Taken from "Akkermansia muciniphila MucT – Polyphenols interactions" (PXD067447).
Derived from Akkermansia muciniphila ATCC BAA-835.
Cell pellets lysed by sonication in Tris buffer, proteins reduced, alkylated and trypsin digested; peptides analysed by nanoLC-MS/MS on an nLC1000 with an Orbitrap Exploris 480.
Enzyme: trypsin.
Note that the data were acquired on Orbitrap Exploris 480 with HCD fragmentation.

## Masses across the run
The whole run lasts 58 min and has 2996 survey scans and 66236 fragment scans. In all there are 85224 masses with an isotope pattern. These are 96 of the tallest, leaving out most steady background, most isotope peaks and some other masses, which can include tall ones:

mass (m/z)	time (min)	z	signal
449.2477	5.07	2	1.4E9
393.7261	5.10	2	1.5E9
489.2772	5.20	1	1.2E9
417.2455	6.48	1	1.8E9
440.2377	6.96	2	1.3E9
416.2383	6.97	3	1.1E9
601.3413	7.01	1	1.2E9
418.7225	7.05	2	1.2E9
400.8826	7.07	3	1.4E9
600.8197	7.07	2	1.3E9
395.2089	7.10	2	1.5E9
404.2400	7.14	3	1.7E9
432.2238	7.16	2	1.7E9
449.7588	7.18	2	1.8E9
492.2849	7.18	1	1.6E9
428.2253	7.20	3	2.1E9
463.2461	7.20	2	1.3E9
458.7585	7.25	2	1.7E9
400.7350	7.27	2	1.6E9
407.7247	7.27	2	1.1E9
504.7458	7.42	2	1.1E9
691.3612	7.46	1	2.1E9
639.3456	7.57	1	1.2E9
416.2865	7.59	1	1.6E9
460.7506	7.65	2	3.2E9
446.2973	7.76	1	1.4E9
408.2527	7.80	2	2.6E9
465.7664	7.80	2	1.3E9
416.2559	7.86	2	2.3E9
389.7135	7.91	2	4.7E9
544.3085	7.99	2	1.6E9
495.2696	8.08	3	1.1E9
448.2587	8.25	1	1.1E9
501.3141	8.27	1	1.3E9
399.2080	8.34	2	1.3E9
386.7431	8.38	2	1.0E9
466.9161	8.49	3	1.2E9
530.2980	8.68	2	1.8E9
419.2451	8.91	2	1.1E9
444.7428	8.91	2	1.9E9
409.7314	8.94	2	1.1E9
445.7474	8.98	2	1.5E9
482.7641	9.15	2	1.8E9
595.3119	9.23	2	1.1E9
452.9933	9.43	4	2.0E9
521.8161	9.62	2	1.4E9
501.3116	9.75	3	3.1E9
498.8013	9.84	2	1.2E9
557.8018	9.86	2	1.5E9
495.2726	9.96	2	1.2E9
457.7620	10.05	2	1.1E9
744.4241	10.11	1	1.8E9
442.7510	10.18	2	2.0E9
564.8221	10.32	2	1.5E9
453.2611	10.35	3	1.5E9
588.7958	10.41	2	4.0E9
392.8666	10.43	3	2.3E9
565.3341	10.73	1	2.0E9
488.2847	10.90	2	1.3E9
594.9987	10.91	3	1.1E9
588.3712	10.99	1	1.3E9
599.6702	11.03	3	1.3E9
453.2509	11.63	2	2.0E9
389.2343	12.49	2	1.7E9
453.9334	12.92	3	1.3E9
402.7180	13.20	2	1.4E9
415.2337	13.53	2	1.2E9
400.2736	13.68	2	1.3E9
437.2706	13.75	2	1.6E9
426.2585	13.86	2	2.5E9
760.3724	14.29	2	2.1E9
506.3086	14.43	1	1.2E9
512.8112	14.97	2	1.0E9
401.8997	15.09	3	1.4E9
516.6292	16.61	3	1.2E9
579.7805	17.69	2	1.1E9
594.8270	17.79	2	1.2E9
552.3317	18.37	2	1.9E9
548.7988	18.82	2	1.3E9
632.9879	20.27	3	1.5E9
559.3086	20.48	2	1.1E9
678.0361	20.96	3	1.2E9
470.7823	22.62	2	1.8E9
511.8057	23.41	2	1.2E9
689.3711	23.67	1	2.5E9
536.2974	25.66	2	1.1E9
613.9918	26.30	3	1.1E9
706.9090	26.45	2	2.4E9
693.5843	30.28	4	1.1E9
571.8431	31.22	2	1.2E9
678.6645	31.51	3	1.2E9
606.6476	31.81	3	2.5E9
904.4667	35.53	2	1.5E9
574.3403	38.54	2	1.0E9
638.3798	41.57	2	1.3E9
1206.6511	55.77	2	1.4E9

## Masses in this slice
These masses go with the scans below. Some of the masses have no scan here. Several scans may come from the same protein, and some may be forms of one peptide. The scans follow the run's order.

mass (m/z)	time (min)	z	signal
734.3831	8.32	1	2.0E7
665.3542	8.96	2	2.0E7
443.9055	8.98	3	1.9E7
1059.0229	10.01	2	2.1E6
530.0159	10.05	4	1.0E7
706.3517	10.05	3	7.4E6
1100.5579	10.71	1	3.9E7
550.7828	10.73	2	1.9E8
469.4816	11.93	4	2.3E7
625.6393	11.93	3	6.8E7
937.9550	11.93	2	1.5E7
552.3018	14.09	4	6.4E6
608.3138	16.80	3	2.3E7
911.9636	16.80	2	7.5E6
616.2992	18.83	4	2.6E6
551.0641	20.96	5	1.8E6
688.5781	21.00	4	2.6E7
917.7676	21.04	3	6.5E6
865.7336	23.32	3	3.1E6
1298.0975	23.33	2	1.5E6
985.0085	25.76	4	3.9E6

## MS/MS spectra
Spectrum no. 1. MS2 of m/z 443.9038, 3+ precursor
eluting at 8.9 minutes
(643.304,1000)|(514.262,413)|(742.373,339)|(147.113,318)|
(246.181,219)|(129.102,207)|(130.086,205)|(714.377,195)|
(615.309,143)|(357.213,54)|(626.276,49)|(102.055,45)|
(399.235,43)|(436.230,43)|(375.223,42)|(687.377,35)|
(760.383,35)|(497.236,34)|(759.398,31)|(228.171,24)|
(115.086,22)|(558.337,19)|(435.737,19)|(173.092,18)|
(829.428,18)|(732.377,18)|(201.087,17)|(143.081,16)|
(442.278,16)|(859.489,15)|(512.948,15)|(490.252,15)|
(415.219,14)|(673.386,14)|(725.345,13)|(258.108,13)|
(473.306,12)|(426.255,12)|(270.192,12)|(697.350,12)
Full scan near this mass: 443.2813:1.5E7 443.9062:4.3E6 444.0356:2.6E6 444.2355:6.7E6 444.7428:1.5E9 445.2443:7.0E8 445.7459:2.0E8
Likeliest peptide: AAADAASVEAPKTK, strong, 90%
Fragment ions: 102.055 immonium E, 115.086 a2, 129.102 y1-H2O, 130.086 y1-NH3, 143.081 b2, 147.113 y1, 473.306 y4, 673.386 y6, 859.489 y8

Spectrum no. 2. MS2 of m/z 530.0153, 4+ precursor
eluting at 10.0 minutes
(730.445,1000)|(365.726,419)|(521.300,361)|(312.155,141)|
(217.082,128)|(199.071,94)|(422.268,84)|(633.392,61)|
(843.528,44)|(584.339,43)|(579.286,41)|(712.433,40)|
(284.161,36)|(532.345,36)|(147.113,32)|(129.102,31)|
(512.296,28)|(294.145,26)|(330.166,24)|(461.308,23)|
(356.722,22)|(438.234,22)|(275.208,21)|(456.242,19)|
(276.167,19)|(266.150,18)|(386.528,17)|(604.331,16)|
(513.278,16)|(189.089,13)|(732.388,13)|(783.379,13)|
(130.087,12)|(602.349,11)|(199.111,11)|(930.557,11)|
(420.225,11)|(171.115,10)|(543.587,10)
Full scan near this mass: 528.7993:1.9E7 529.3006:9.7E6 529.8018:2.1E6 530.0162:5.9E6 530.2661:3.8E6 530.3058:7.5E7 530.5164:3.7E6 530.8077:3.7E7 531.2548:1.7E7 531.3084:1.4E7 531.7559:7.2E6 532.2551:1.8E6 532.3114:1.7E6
Likeliest peptide: NKKGGGSEDRQPMQDAASLK, strong, 90%
Fragment ions: 129.102 y1-H2O, 130.087 y1-NH3, 147.113 y1, 386.528 b11^3, 543.587 b15^3, 579.286 b11^2, 604.331 y6, 732.388 y7
Likely also present: ESIPTASVKK (2+), giving 217.082 b2, 275.208 y2, 330.166 b3, 461.308 y4, 532.345 y5, 633.392 y6, 730.445 y7, 843.528 y8, 930.557 y9

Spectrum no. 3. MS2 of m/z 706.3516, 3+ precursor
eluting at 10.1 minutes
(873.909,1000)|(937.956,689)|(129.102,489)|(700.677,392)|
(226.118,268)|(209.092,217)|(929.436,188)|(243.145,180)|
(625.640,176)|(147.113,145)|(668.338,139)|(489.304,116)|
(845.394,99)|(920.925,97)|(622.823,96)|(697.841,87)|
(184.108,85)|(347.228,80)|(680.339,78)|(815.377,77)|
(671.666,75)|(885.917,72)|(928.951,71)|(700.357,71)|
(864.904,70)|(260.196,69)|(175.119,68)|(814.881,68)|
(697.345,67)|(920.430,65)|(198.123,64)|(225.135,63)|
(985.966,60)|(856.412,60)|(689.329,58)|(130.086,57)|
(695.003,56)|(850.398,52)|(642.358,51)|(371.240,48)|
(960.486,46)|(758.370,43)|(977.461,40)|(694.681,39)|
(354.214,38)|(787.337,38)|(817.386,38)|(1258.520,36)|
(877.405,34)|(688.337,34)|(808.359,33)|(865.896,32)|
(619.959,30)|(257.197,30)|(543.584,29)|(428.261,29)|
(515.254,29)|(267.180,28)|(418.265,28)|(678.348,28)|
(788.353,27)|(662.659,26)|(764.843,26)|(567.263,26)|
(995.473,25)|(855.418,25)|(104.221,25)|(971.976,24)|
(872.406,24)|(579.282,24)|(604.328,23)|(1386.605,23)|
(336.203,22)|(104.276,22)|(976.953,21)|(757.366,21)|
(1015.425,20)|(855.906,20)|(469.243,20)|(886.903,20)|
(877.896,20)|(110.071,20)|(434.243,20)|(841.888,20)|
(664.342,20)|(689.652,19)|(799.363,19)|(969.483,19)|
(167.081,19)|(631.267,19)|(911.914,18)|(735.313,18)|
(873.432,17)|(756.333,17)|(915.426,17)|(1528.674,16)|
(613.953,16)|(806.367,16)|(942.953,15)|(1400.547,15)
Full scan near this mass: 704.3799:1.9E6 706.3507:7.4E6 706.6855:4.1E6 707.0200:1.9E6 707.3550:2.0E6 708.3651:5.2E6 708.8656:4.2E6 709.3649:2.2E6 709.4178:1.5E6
The same neutral mass as scan 2, in a different charge state and at about the same time. The peaks in common include scan 2's b11^2, y1 and y6.
Likeliest peptide: NKKGGGSEDRQPMQDAASLK, very strong, 99%
Fragment ions: 129.102 y1-H2O, 130.086 y1-NH3, 147.113 y1, 225.135 b2-H2O, 226.118 b2-NH3, 243.145 b2, 257.197 internal-KK, 260.196 y2, 347.228 y3, 354.214 b3-NH3, 371.240 b3, 418.265 y4, 428.261 b4, 489.304 y5, 515.254 b10^2, 579.282 b11^2, 604.328 y6, 622.823 y11^2, 625.640 y18^3, 668.338 y19^3, 680.339 y12^2, 700.357 precursor-H2O^3, 700.677 precursor-NH3^3, 757.366 b14^2, 758.370 b8, 806.367 b15-NH3^2, 808.359 y15-NH3^2, 814.881 b15^2, 815.377 b15^2 13C, 841.888 b16-NH3^2, 845.394 y16^2, 850.398 b16^2, 864.904 y17-H2O^2, 873.909 y17^2, 877.405 b17-NH3^2, 885.917 b17^2, 920.430 b18-H2O^2, 920.925 b18-NH3^2, 928.951 y18-H2O^2, 929.436 b18^2, 937.956 y18^2, 960.486 y9, 976.953 b19-H2O^2, 977.461 b19-NH3^2, 985.966 b19^2

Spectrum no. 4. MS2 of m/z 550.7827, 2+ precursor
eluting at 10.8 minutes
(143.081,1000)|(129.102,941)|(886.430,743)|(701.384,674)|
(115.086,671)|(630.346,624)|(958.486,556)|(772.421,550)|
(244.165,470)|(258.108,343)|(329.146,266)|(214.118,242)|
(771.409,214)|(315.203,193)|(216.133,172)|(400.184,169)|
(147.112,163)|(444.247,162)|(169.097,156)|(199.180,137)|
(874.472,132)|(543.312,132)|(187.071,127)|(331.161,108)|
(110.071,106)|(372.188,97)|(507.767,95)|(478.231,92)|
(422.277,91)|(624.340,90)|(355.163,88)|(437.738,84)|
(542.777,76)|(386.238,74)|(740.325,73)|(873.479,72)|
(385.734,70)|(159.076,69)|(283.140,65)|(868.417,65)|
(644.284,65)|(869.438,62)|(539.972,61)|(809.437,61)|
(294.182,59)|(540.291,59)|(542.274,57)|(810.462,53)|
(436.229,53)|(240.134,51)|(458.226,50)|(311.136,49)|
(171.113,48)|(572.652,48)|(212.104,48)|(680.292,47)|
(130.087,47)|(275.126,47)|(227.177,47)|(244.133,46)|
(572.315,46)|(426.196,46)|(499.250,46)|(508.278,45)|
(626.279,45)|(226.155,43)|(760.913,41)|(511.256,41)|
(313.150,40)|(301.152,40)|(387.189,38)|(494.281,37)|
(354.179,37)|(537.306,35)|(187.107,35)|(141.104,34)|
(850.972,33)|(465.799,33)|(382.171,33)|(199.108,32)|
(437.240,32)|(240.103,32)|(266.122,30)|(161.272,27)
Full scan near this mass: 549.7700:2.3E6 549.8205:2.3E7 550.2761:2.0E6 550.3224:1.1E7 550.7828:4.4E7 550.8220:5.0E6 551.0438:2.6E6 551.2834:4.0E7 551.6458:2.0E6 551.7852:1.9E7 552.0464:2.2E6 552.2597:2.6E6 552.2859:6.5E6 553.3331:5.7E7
Relative to scan 1, the neutral mass is about 229.14 Da lighter. Shared peaks include that scan's b2 and y1. Moved by the same mass: scan 1's y4 to 244.165 (y2 here), y6 to 444.247 (y4 here), y8 to 630.346 (y6 here).
Likeliest peptide: AAADAASVEAPK, very strong, 99%
Fragment ions: 115.086 a2, 129.102 y1-H2O, 130.087 y1-NH3, 141.104 internal-AP-CO, 143.081 b2, 147.112 y1, 159.076 internal-AS, 169.097 internal-AP, 187.071 internal-AD, 187.107 internal-SV, 214.118 b3, 226.155 y2-H2O, 244.165 y2, 258.108 internal-AAD, 301.152 a4, 311.136 b4-H2O, 315.203 y3, 329.146 b4, 372.188 a5, 382.171 b5-H2O, 387.189 internal-ASVE, 400.184 b5, 444.247 y4, 542.274 precursor-NH3^2, 542.777 precursor-NH3^2 13C, 543.312 y5, 630.346 y6, 701.384 y7, 772.421 y8, 869.438 y9-H2O, 958.486 y10

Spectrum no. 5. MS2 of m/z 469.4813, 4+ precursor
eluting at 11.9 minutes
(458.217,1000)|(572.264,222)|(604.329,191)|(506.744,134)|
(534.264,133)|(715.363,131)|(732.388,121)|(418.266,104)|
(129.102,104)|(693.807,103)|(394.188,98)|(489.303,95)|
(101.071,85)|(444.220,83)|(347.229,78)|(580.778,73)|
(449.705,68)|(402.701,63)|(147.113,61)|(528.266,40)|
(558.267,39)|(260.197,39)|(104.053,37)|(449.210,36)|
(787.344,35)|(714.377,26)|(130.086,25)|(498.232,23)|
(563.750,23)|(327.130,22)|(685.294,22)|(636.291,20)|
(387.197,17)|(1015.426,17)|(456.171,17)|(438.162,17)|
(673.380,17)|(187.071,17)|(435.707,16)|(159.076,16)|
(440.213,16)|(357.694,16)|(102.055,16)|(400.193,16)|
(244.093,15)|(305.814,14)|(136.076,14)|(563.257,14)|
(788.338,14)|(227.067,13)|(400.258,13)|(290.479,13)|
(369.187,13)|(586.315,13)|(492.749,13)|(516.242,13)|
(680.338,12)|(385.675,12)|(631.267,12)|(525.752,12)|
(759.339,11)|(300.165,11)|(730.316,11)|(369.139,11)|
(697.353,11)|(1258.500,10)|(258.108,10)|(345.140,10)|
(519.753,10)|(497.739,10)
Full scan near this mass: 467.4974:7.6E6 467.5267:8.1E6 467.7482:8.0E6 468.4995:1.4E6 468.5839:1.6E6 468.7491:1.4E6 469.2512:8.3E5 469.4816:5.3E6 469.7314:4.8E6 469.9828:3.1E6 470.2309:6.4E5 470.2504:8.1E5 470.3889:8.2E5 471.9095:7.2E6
Compared with scan 2, this peptide measures about 242.14 Da lighter. Recurring here: scan 2's y1, y6 and y7. Shifted by that mass, divided by the ion's charge: that scan's b11^2 to 458.217 (b9^2 here), b11^3 to 305.814 (b9^3 here).
Likeliest peptide: KGGGSEDRQPMQDAASLK, very strong, 99%
Fragment ions: 101.071 immonium Q, 102.055 immonium E, 104.053 immonium M, 129.102 y1-H2O, 130.086 y1-NH3, 147.113 y1, 159.076 internal-AS, 187.071 internal-DA, 244.093 internal-QD, 258.108 internal-DAA, 260.197 y2, 300.165 b4, 305.814 b9^3, 345.140 internal-DAAS, 347.229 y3, 357.694 y7-H2O^2, 369.187 b5-H2O, 385.675 b8-NH3^2, 387.197 b5, 394.188 b8^2, 400.193 internal-DRQ, 400.258 y4-H2O, 418.266 y4, 449.210 b9-H2O^2, 449.705 b9-NH3^2, 458.217 b9^2, 489.303 y5, 497.739 b10-H2O^2, 498.232 b6-H2O, 506.744 b10^2, 516.242 b6, 563.257 b11-H2O^2, 563.750 b11-NH3^2, 572.264 b11^2, 586.315 y6-H2O, 604.329 y6, 631.267 b7, 636.291 b12^2, 680.338 y12^2, 685.294 b13-NH3^2, 693.807 b13^2, 714.377 y7-H2O, 715.363 y7-NH3, 732.388 y7

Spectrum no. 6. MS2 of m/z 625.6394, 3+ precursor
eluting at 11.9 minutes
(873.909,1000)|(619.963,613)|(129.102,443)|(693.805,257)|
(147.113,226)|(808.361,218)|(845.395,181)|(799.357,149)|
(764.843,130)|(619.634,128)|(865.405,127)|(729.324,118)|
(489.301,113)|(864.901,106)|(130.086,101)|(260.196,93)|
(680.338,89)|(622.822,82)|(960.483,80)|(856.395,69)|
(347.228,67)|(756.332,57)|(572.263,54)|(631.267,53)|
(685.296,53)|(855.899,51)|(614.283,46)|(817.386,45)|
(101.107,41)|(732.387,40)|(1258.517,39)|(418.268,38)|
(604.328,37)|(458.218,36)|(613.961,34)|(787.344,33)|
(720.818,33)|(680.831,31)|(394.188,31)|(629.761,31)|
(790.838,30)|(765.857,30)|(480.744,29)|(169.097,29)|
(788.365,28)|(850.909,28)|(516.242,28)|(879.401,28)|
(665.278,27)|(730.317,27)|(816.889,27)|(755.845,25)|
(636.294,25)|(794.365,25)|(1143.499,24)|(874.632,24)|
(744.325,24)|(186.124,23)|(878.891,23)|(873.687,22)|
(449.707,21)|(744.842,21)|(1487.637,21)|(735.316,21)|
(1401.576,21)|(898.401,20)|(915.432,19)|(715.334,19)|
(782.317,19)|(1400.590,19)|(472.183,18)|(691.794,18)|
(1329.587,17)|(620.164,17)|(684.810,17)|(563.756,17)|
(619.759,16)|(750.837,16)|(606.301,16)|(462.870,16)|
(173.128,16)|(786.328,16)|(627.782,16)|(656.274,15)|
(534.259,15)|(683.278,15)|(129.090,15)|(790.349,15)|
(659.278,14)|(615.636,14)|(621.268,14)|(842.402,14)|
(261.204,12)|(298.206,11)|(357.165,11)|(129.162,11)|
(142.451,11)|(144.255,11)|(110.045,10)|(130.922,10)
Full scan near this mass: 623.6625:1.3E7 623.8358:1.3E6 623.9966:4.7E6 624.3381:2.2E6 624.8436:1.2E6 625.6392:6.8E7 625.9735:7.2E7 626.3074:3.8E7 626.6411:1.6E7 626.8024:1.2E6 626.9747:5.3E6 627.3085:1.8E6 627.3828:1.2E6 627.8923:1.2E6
The same neutral mass as scan 5, in a different charge state and at about the same time. Recurring here: scan 5's y1, y2, y3, y4, y5, y6, y7 and y12^2.
Likeliest peptide: KGGGSEDRQPMQDAASLK, very strong, 99%
Fragment ions: 101.107 a1, 129.102 y1-H2O, 130.086 y1-NH3, 147.113 y1, 169.097 b2-NH3, 186.124 b2, 260.196 y2, 347.228 y3, 394.188 b8^2, 418.268 y4, 449.707 b9-NH3^2, 458.218 b9^2, 472.183 internal-PMQD, 480.744 y9^2, 489.301 y5, 516.242 b6, 563.756 b11-NH3^2, 572.263 b11^2, 604.328 y6, 619.634 precursor-H2O^3, 619.963 precursor-NH3^3, 622.822 y11^2, 627.782 b12-NH3^2, 631.267 b7, 636.294 b12^2, 680.338 y12^2, 685.296 b13-NH3^2, 693.805 b13^2, 720.818 b14-NH3^2, 729.324 b14^2, 732.387 y7, 755.845 b15-H2O^2, 756.332 b15-NH3^2, 764.843 b15^2, 788.365 y14^2, 799.357 b16-H2O^2, 808.361 b16^2, 816.889 y15^2, 817.386 y15^2 13C, 845.395 y16^2, 855.899 b17-H2O^2, 856.395 b17-NH3^2, 864.901 b17^2, 865.405 b17^2 13C, 873.909 y17^2, 898.401 b9-NH3, 915.432 b9, 960.483 y9

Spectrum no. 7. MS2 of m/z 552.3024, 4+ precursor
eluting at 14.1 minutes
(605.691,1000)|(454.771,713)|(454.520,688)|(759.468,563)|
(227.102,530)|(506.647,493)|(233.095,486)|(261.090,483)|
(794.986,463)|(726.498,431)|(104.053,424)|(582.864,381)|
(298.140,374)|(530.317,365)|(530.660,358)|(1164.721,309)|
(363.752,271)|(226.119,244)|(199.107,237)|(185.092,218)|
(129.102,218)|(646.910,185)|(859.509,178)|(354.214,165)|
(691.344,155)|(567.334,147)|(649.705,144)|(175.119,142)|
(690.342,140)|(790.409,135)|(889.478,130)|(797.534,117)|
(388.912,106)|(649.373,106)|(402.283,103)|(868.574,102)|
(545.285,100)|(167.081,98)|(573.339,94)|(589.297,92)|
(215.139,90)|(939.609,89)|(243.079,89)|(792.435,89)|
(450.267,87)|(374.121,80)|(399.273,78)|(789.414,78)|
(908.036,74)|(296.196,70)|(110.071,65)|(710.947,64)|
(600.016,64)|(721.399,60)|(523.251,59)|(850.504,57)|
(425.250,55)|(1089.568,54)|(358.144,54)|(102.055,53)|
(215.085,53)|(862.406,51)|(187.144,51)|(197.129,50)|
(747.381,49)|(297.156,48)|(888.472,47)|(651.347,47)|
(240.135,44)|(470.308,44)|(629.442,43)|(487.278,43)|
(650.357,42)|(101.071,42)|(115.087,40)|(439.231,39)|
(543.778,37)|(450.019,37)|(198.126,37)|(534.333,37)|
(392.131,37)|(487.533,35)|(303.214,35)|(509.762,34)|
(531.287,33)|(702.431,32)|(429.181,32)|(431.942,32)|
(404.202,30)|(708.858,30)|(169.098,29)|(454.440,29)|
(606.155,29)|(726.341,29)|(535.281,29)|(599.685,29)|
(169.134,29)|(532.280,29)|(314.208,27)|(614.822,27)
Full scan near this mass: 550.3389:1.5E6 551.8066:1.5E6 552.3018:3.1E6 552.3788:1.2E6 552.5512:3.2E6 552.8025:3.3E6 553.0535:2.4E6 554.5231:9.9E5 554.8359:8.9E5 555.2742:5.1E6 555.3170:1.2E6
Likeliest peptide: EMMPEAPQKPQAAAPVKVKR, very strong, 99%
Fragment ions: 101.071 immonium Q, 102.055 a1, 104.053 immonium M, 169.098 internal-AP, 169.134 internal-PV-CO, 175.119 y1, 197.129 internal-PV, 199.107 internal-PE-CO, 226.119 internal-PQ, 227.102 internal-PE, 233.095 a2, 240.135 internal-AAP, 243.079 b2-H2O, 261.090 b2, 297.156 internal-APQ, 298.140 internal-PEA, 303.214 y2, 354.214 internal-PQK, 358.144 internal-MPE, 363.752 y6^2, 374.121 b3-H2O, 388.912 y11^3, 392.131 b3, 399.273 y7^2, 402.283 y3, 425.250 internal-APQK, 429.181 internal-MPEA, 439.231 internal-PQAAA, 454.520 y17^4, 454.771 y17^4 13C, 470.308 y9^2, 487.278 y18^4, 487.533 y18^4 13C, 506.647 y14^3, 523.251 internal-PEAPQ, 534.333 y10^2, 573.339 y16^3, 582.864 y11^2, 605.691 y17^3, 629.442 y5, 646.910 y12^2, 649.373 y18^3, 649.705 y18^3 13C, 650.357 internal-PQKPQA, 651.347 internal-PEAPQK, 702.431 y13-NH3^2, 710.947 y13^2, 726.498 y6, 759.468 y14^2, 794.986 y15^2, 797.534 y7, 850.504 y16-H2O^2, 859.509 y16^2, 868.574 y8, 908.036 y17^2, 939.609 y9, 1164.721 y11

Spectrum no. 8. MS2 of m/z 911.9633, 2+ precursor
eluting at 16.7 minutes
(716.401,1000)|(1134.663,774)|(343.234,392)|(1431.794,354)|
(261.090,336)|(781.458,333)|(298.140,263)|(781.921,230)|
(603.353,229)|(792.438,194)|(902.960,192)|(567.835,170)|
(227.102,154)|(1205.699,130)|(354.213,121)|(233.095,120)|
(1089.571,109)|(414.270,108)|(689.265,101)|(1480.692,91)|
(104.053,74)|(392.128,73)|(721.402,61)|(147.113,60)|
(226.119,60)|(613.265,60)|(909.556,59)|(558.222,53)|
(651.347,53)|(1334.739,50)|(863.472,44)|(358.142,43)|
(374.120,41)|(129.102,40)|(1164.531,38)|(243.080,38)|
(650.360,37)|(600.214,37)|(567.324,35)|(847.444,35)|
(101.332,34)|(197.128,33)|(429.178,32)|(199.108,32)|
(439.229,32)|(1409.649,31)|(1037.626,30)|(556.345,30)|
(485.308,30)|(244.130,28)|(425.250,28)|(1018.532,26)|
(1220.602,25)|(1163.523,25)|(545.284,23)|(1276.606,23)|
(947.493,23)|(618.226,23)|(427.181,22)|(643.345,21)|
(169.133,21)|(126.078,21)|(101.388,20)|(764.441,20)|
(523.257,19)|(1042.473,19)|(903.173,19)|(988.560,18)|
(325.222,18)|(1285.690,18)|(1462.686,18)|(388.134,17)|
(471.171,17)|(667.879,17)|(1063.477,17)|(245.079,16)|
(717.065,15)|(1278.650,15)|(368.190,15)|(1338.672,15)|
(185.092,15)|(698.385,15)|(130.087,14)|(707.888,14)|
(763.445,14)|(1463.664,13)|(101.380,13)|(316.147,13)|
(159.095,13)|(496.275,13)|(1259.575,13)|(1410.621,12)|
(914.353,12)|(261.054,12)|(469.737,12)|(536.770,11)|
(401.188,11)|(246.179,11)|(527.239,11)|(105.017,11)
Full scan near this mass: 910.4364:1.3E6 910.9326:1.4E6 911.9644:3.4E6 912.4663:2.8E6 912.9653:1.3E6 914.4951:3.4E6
Compared with scan 7, the neutral mass is about 383.27 Da lighter. Recurring here: scan 7's b2 and b3. Moved by the same mass: that scan's y5 to 246.179 (y2 here), y6 to 343.234 (y3 here), y7 to 414.270 (y4 here), y8 to 485.308 (y5 here), y9 to 556.345 (y6 here).
Likeliest peptide: EMMPEAPQKPQAAAPVK, very strong, 99%
Fragment ions: 104.053 immonium M, 129.102 y1-H2O, 130.087 y1-NH3, 147.113 y1, 169.133 internal-PV-CO, 197.128 internal-PV, 199.108 internal-PE-CO, 226.119 internal-PQ, 227.102 internal-PE, 233.095 a2, 243.080 b2-H2O, 246.179 y2, 261.090 b2, 298.140 internal-PEA, 325.222 y3-H2O, 343.234 y3, 354.213 internal-PQK, 358.142 internal-MPE, 368.190 internal-PQAA, 374.120 b3-H2O, 392.128 b3, 414.270 y4, 425.250 internal-APQK, 429.178 internal-MPEA, 439.229 internal-PQAAA, 471.171 b4-H2O, 485.308 y5, 556.345 y6, 567.835 y11^2, 600.214 b5-H2O, 603.353 y12^2, 618.226 b5, 650.360 internal-PQKPQA, 651.347 internal-PEAPQK, 667.879 y13^2, 689.265 b6, 707.888 y14-NH3^2, 716.401 y14^2, 781.458 y8, 781.921 y15^2, 847.444 y16^2, 902.960 precursor-H2O^2, 909.556 y9, 1042.473 b9, 1134.663 y11, 1205.699 y12, 1334.739 y13, 1409.649 b13, 1431.794 y14, 1462.686 b14-H2O, 1463.664 b14-NH3, 1480.692 b14

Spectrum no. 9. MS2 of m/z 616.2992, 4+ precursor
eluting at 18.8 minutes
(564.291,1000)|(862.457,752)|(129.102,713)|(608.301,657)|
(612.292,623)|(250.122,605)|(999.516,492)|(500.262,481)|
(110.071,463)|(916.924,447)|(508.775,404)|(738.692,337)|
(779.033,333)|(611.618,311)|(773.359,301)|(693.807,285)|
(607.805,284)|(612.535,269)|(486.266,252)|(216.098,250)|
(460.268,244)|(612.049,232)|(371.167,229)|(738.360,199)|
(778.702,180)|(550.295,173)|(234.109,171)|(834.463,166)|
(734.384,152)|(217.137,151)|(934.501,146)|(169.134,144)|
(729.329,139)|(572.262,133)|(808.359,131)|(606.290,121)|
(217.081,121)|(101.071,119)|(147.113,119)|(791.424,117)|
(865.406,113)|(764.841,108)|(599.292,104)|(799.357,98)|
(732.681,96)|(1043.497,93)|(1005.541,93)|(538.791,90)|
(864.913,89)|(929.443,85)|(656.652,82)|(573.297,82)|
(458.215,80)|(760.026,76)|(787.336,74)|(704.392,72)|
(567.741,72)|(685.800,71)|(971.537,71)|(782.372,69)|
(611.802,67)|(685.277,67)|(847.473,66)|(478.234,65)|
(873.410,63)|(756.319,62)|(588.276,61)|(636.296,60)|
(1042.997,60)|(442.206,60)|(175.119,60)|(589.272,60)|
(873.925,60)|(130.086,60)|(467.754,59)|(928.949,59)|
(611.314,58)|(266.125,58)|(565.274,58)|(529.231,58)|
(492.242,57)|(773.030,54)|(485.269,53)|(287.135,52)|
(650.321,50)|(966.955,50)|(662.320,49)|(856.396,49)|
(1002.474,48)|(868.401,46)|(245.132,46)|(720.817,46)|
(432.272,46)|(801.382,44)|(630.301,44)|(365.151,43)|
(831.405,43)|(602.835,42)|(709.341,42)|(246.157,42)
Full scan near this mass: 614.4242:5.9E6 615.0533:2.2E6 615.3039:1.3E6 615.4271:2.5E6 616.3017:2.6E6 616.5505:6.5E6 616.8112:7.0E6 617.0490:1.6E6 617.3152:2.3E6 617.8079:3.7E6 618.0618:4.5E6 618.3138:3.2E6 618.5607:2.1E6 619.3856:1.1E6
Against scan 6, the neutral mass is about 587.27 Da heavier. Recurring here: that scan's b11^2, b12^2, b13^2, b14^2, b15^2, b16^2, b17^2 and y1. Moved by the same mass: scan 6's y2 to 847.473 (y7 here), y3 to 934.501 (y8 here), y4 to 1005.541 (y9 here).
Likeliest peptide: KGGGSEDRQPMQDAASLKQLDCK, very strong, 99%
Fragment ions: 101.071 immonium Q, 129.102 y1-H2O, 130.086 y1-NH3, 147.113 y1, 250.122 y2, 365.151 y3, 458.215 b9^2, 467.754 y8^2, 478.234 y4, 485.269 internal-KQLD, 538.791 y10^2, 572.262 b11^2, 588.276 y5-H2O, 589.272 y5-NH3, 606.290 y5, 611.314 y16^3, 611.802 precursor-H2O^4, 612.049 precursor-NH3^4, 636.296 b12^2, 662.320 b19^3, 693.807 b13^2, 720.817 b14-NH3^2, 729.329 b14^2, 734.384 y6, 738.360 b21^3, 738.692 b21^3 13C, 756.319 b15-NH3^2, 764.841 b15^2, 778.702 y22^3, 779.033 y22^3 13C, 799.357 b16-H2O^2, 808.359 b16^2, 847.473 y7, 856.396 b17-NH3^2, 864.913 b17^2, 928.949 b18^2, 929.443 b18^2 13C, 934.501 y8, 1005.541 y9
Likely also present: GRFVPFSAHQS (2+), giving 234.109 y2, 371.167 y3, 442.206 y4, 460.268 b4, 704.392 b6, 773.359 y7, 791.424 b7, 862.457 b8, 999.516 b9

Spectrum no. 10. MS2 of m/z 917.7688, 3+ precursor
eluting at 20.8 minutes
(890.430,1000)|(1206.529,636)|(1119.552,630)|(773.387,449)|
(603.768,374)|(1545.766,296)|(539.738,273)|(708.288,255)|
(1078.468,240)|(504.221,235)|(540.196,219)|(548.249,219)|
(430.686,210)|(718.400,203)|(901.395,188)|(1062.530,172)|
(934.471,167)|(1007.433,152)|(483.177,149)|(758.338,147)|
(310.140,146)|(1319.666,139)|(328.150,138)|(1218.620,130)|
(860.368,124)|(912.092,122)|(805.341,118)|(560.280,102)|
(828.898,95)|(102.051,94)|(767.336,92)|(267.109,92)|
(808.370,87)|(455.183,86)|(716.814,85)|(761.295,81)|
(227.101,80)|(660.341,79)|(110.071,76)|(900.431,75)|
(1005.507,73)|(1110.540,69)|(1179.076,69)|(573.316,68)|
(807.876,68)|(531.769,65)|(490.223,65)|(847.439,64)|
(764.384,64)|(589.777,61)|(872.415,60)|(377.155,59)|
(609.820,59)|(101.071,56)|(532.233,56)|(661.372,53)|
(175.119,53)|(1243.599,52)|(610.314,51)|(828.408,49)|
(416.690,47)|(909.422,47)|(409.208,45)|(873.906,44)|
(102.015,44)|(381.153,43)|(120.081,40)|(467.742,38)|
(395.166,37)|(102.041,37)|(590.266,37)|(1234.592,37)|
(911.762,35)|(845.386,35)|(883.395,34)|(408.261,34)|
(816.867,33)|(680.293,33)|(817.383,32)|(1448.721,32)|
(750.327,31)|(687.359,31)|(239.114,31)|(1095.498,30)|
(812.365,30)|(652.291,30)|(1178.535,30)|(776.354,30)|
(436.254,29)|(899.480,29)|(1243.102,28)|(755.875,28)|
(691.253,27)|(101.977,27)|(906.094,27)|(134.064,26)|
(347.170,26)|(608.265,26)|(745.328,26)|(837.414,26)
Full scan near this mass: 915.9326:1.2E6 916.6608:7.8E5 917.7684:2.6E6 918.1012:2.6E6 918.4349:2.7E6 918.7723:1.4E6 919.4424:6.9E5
Likeliest peptide: HEQHGGDVFAQPETVGGASEGPFNKR, very strong, 99%
Fragment ions: 101.071 immonium Q, 110.071 immonium H, 120.081 immonium F, 175.119 y1, 227.101 internal-PE, 239.114 a2, 267.109 b2, 310.140 internal-PET-H2O, 328.150 internal-PET, 347.170 internal-FAQ, 377.155 b3-H2O, 381.153 b7^2, 395.166 b3, 430.686 b8^2, 467.742 y8^2, 504.221 b9^2, 531.769 y10^2, 532.233 b4, 539.738 b10^2, 560.280 y11^2, 603.768 b11^2, 609.820 y12^2, 652.291 b12^2, 660.341 y13^2, 661.372 y5, 716.814 b13^2, 718.400 y6, 758.338 b14-H2O^2, 761.295 b7, 764.384 y15-H2O^2, 767.336 b14^2, 773.387 y15^2, 807.876 b15-H2O^2, 808.370 b15-NH3^2, 816.867 b15^2, 828.408 y16-H2O^2, 828.898 y16-NH3^2, 837.414 y16^2, 845.386 b16^2, 847.439 y7, 860.368 b8, 873.906 b17^2, 909.422 b18^2, 911.762 precursor-H2O^3, 912.092 precursor-NH3^3, 934.471 y8, 1005.507 y9, 1007.433 b9, 1062.530 y10, 1078.468 b10, 1110.540 y22^2, 1119.552 y11, 1178.535 a11, 1179.076 y23^2, 1206.529 b11, 1218.620 y12, 1234.592 y24-NH3^2, 1243.102 y24^2, 1243.599 y24^2 13C, 1319.666 y13, 1448.721 y14, 1545.766 y15

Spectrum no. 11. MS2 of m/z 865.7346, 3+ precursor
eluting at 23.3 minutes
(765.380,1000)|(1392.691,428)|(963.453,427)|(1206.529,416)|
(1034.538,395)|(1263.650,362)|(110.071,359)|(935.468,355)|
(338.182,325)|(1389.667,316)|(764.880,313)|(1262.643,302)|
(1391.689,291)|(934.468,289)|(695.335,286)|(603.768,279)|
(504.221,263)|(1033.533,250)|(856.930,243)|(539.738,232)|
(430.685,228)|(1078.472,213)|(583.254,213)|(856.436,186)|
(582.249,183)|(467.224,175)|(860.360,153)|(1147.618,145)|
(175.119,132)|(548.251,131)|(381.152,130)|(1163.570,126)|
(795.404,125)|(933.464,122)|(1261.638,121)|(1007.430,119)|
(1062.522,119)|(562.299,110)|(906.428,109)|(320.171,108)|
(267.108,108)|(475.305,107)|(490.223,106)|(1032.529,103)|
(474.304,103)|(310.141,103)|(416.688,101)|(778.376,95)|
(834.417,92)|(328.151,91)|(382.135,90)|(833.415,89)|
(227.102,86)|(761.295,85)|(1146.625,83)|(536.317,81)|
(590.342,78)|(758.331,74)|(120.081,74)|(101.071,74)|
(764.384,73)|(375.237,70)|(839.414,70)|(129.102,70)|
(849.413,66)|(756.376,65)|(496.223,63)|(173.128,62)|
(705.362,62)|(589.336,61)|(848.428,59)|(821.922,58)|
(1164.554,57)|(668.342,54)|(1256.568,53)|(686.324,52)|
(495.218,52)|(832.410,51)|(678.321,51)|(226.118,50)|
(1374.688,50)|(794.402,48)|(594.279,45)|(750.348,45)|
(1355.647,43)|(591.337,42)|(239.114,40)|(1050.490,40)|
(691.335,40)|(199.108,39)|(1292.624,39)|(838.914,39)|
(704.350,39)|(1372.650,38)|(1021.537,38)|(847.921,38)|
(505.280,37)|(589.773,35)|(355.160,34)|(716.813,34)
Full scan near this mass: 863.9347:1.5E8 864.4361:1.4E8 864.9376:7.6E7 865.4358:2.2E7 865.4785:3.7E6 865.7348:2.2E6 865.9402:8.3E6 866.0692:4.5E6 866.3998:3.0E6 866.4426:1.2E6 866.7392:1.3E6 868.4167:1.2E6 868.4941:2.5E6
Relative to scan 10, this peptide measures about 156.10 Da lighter. Recurring here: that scan's b8^2, b9, b9^2, b10, b10^2, b11, b11^2 and b13^2. Moved by the same mass: that scan's y5 to 505.280 (y4 here), y6 to 562.299 (y5 here), y7 to 691.335 (y6 here), y8 to 778.376 (y7 here), y9 to 849.413 (y8 here).
Likeliest peptide: HEQHGGDVFAQPETVGGASEGPFNK, very strong, 99%
Fragment ions: 101.071 immonium Q, 110.071 immonium H, 120.081 immonium F, 129.102 y1-H2O, 239.114 a2, 267.108 b2, 310.141 internal-PET-H2O, 328.151 internal-PET, 355.160 internal-QPE, 381.152 b7^2, 430.685 b8^2, 495.218 b9-H2O^2, 504.221 b9^2, 505.280 y4, 539.738 b10^2, 562.299 y5, 603.768 b11^2, 686.324 y14-H2O^2, 691.335 y6, 695.335 y14^2, 716.813 b13^2, 758.331 b14-H2O^2, 761.295 b7, 778.376 y7, 849.413 y8, 860.360 b8, 906.428 y9, 963.453 y10, 1007.430 b9, 1062.522 y11, 1078.472 b10, 1163.570 y12, 1206.529 b11, 1292.624 y13, 1372.650 y14-NH3, 1389.667 y14

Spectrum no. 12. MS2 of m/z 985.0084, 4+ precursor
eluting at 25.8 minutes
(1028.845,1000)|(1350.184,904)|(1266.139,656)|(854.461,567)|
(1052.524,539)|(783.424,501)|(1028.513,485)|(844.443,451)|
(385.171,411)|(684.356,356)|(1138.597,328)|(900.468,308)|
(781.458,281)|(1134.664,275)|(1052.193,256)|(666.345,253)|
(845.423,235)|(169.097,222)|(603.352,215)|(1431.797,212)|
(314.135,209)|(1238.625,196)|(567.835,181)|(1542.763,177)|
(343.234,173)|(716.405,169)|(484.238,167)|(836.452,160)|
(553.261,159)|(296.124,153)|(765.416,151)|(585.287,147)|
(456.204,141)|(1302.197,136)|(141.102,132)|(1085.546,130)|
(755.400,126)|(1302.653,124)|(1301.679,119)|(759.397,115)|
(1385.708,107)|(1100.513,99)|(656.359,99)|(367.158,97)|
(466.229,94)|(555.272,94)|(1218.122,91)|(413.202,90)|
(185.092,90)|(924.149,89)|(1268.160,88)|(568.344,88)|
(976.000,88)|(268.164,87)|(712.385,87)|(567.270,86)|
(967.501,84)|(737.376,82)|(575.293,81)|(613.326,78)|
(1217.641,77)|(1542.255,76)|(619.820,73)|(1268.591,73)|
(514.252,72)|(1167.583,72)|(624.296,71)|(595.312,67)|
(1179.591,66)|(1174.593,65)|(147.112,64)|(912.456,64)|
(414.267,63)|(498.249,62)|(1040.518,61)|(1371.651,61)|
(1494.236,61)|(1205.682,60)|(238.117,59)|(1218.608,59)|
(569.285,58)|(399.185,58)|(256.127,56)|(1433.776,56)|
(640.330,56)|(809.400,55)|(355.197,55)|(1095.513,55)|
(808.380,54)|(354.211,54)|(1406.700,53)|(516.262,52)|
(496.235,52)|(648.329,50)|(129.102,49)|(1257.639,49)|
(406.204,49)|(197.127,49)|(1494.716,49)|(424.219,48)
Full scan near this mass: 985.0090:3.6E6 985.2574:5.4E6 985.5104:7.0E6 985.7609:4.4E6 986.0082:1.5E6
Against scan 8, this peptide measures about 2114.09 Da heavier. Shared peaks include scan 8's y4, y8, y11, y11^2, y12, y12^2, y14 and y14^2.
Likeliest peptide: APVSETVVAPSEAPAPSAPVEKEMMPEAPQKPQAAAPVK, very strong, 99%
Fragment ions: 129.102 y1-H2O, 141.102 a2, 147.112 y1, 169.097 b2, 185.092 internal-PS, 197.127 internal-PV, 238.117 internal-APS-H2O, 256.127 internal-APS, 268.164 b3, 296.124 internal-PSE-H2O, 314.135 internal-PSE, 343.234 y3, 354.211 internal-PQK, 355.197 b4, 385.171 internal-APSE, 413.202 internal-PVSE, 414.267 y4, 424.219 internal-PAPSA, 466.229 b5-H2O, 484.238 b5, 514.252 internal-PVSET, 553.261 internal-PSEAPA, 567.270 b6-H2O, 567.835 y11^2, 585.287 b6, 603.352 y12^2, 656.359 a7, 666.345 b7-H2O, 684.356 b7, 716.405 y14^2, 759.397 y21^3, 765.416 b8-H2O, 781.458 y8, 783.424 b8, 836.452 b9-H2O, 844.443 y24^3, 854.461 b9, 900.468 y26^3, 924.149 y27^3, 967.501 y18-NH3^2, 976.000 y18^2, 1028.513 y30^3, 1028.845 y30^3 13C, 1040.518 y19^2, 1052.193 y31^3, 1052.524 y31^3 13C, 1134.664 y11, 1138.597 y21^2, 1167.583 b12, 1179.591 b24-NH3^2, 1205.682 y12, 1217.641 y23^2, 1238.625 b13, 1257.639 y24-NH3^2, 1266.139 y24^2, 1301.679 y25^2, 1350.184 y26^2, 1385.708 y27^2, 1406.700 b15, 1431.797 y14, 1542.255 y30^2, 1542.763 y30^2 13C

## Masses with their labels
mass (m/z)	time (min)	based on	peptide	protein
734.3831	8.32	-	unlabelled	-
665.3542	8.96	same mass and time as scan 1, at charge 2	AAADAASVEAPKTK	Uncharacterized protein (B2UR70)
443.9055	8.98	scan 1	AAADAASVEAPKTK	Uncharacterized protein (B2UR70)
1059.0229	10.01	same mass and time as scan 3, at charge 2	NKKGGGSEDRQPMQDAASLK	Uncharacterized protein (B2UR70)
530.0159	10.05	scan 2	NKKGGGSEDRQPMQDAASLK	Uncharacterized protein (B2UR70)
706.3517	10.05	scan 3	NKKGGGSEDRQPMQDAASLK	Uncharacterized protein (B2UR70)
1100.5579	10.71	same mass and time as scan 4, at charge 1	AAADAASVEAPK	Uncharacterized protein (B2UR70)
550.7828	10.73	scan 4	AAADAASVEAPK	Uncharacterized protein (B2UR70)
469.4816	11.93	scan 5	KGGGSEDRQPMQDAASLK	Uncharacterized protein (B2UR70)
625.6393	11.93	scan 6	KGGGSEDRQPMQDAASLK	Uncharacterized protein (B2UR70)
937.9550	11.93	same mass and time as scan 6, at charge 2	KGGGSEDRQPMQDAASLK	Uncharacterized protein (B2UR70)
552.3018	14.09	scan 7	EMMPEAPQKPQAAAPVKVKR	Uncharacterized protein (B2UR70)
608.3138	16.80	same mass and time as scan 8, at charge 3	EMMPEAPQKPQAAAPVK	Uncharacterized protein (B2UR70)
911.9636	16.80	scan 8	EMMPEAPQKPQAAAPVK	Uncharacterized protein (B2UR70)
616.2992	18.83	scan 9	KGGGSEDRQPMQDAASLKQLDCK	Uncharacterized protein (B2UR70)
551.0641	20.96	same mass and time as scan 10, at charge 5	HEQHGGDVFAQPETVGGASEGPFNKR	Uncharacterized protein (B2UR70)
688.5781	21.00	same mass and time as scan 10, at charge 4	HEQHGGDVFAQPETVGGASEGPFNKR	Uncharacterized protein (B2UR70)
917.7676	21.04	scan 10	HEQHGGDVFAQPETVGGASEGPFNKR	Uncharacterized protein (B2UR70)
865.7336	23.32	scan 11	HEQHGGDVFAQPETVGGASEGPFNK	Uncharacterized protein (B2UR70)
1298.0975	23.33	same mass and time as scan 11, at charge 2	HEQHGGDVFAQPETVGGASEGPFNK	Uncharacterized protein (B2UR70)
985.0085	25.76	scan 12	APVSETVVAPSEAPAPSAPVEKEMMPEAPQKPQAAAPVK	Uncharacterized protein (B2UR70)

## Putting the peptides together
- Scans 1, 2, 3, 4, 5, 6, 7, 8, 9, 10, 11 and 12: 10 peptides of Uncharacterized protein (Amuc_1129, B2UR70). These scans cover residues 43-56, 84-125, 140-165 and 171-195 of its 273 residues.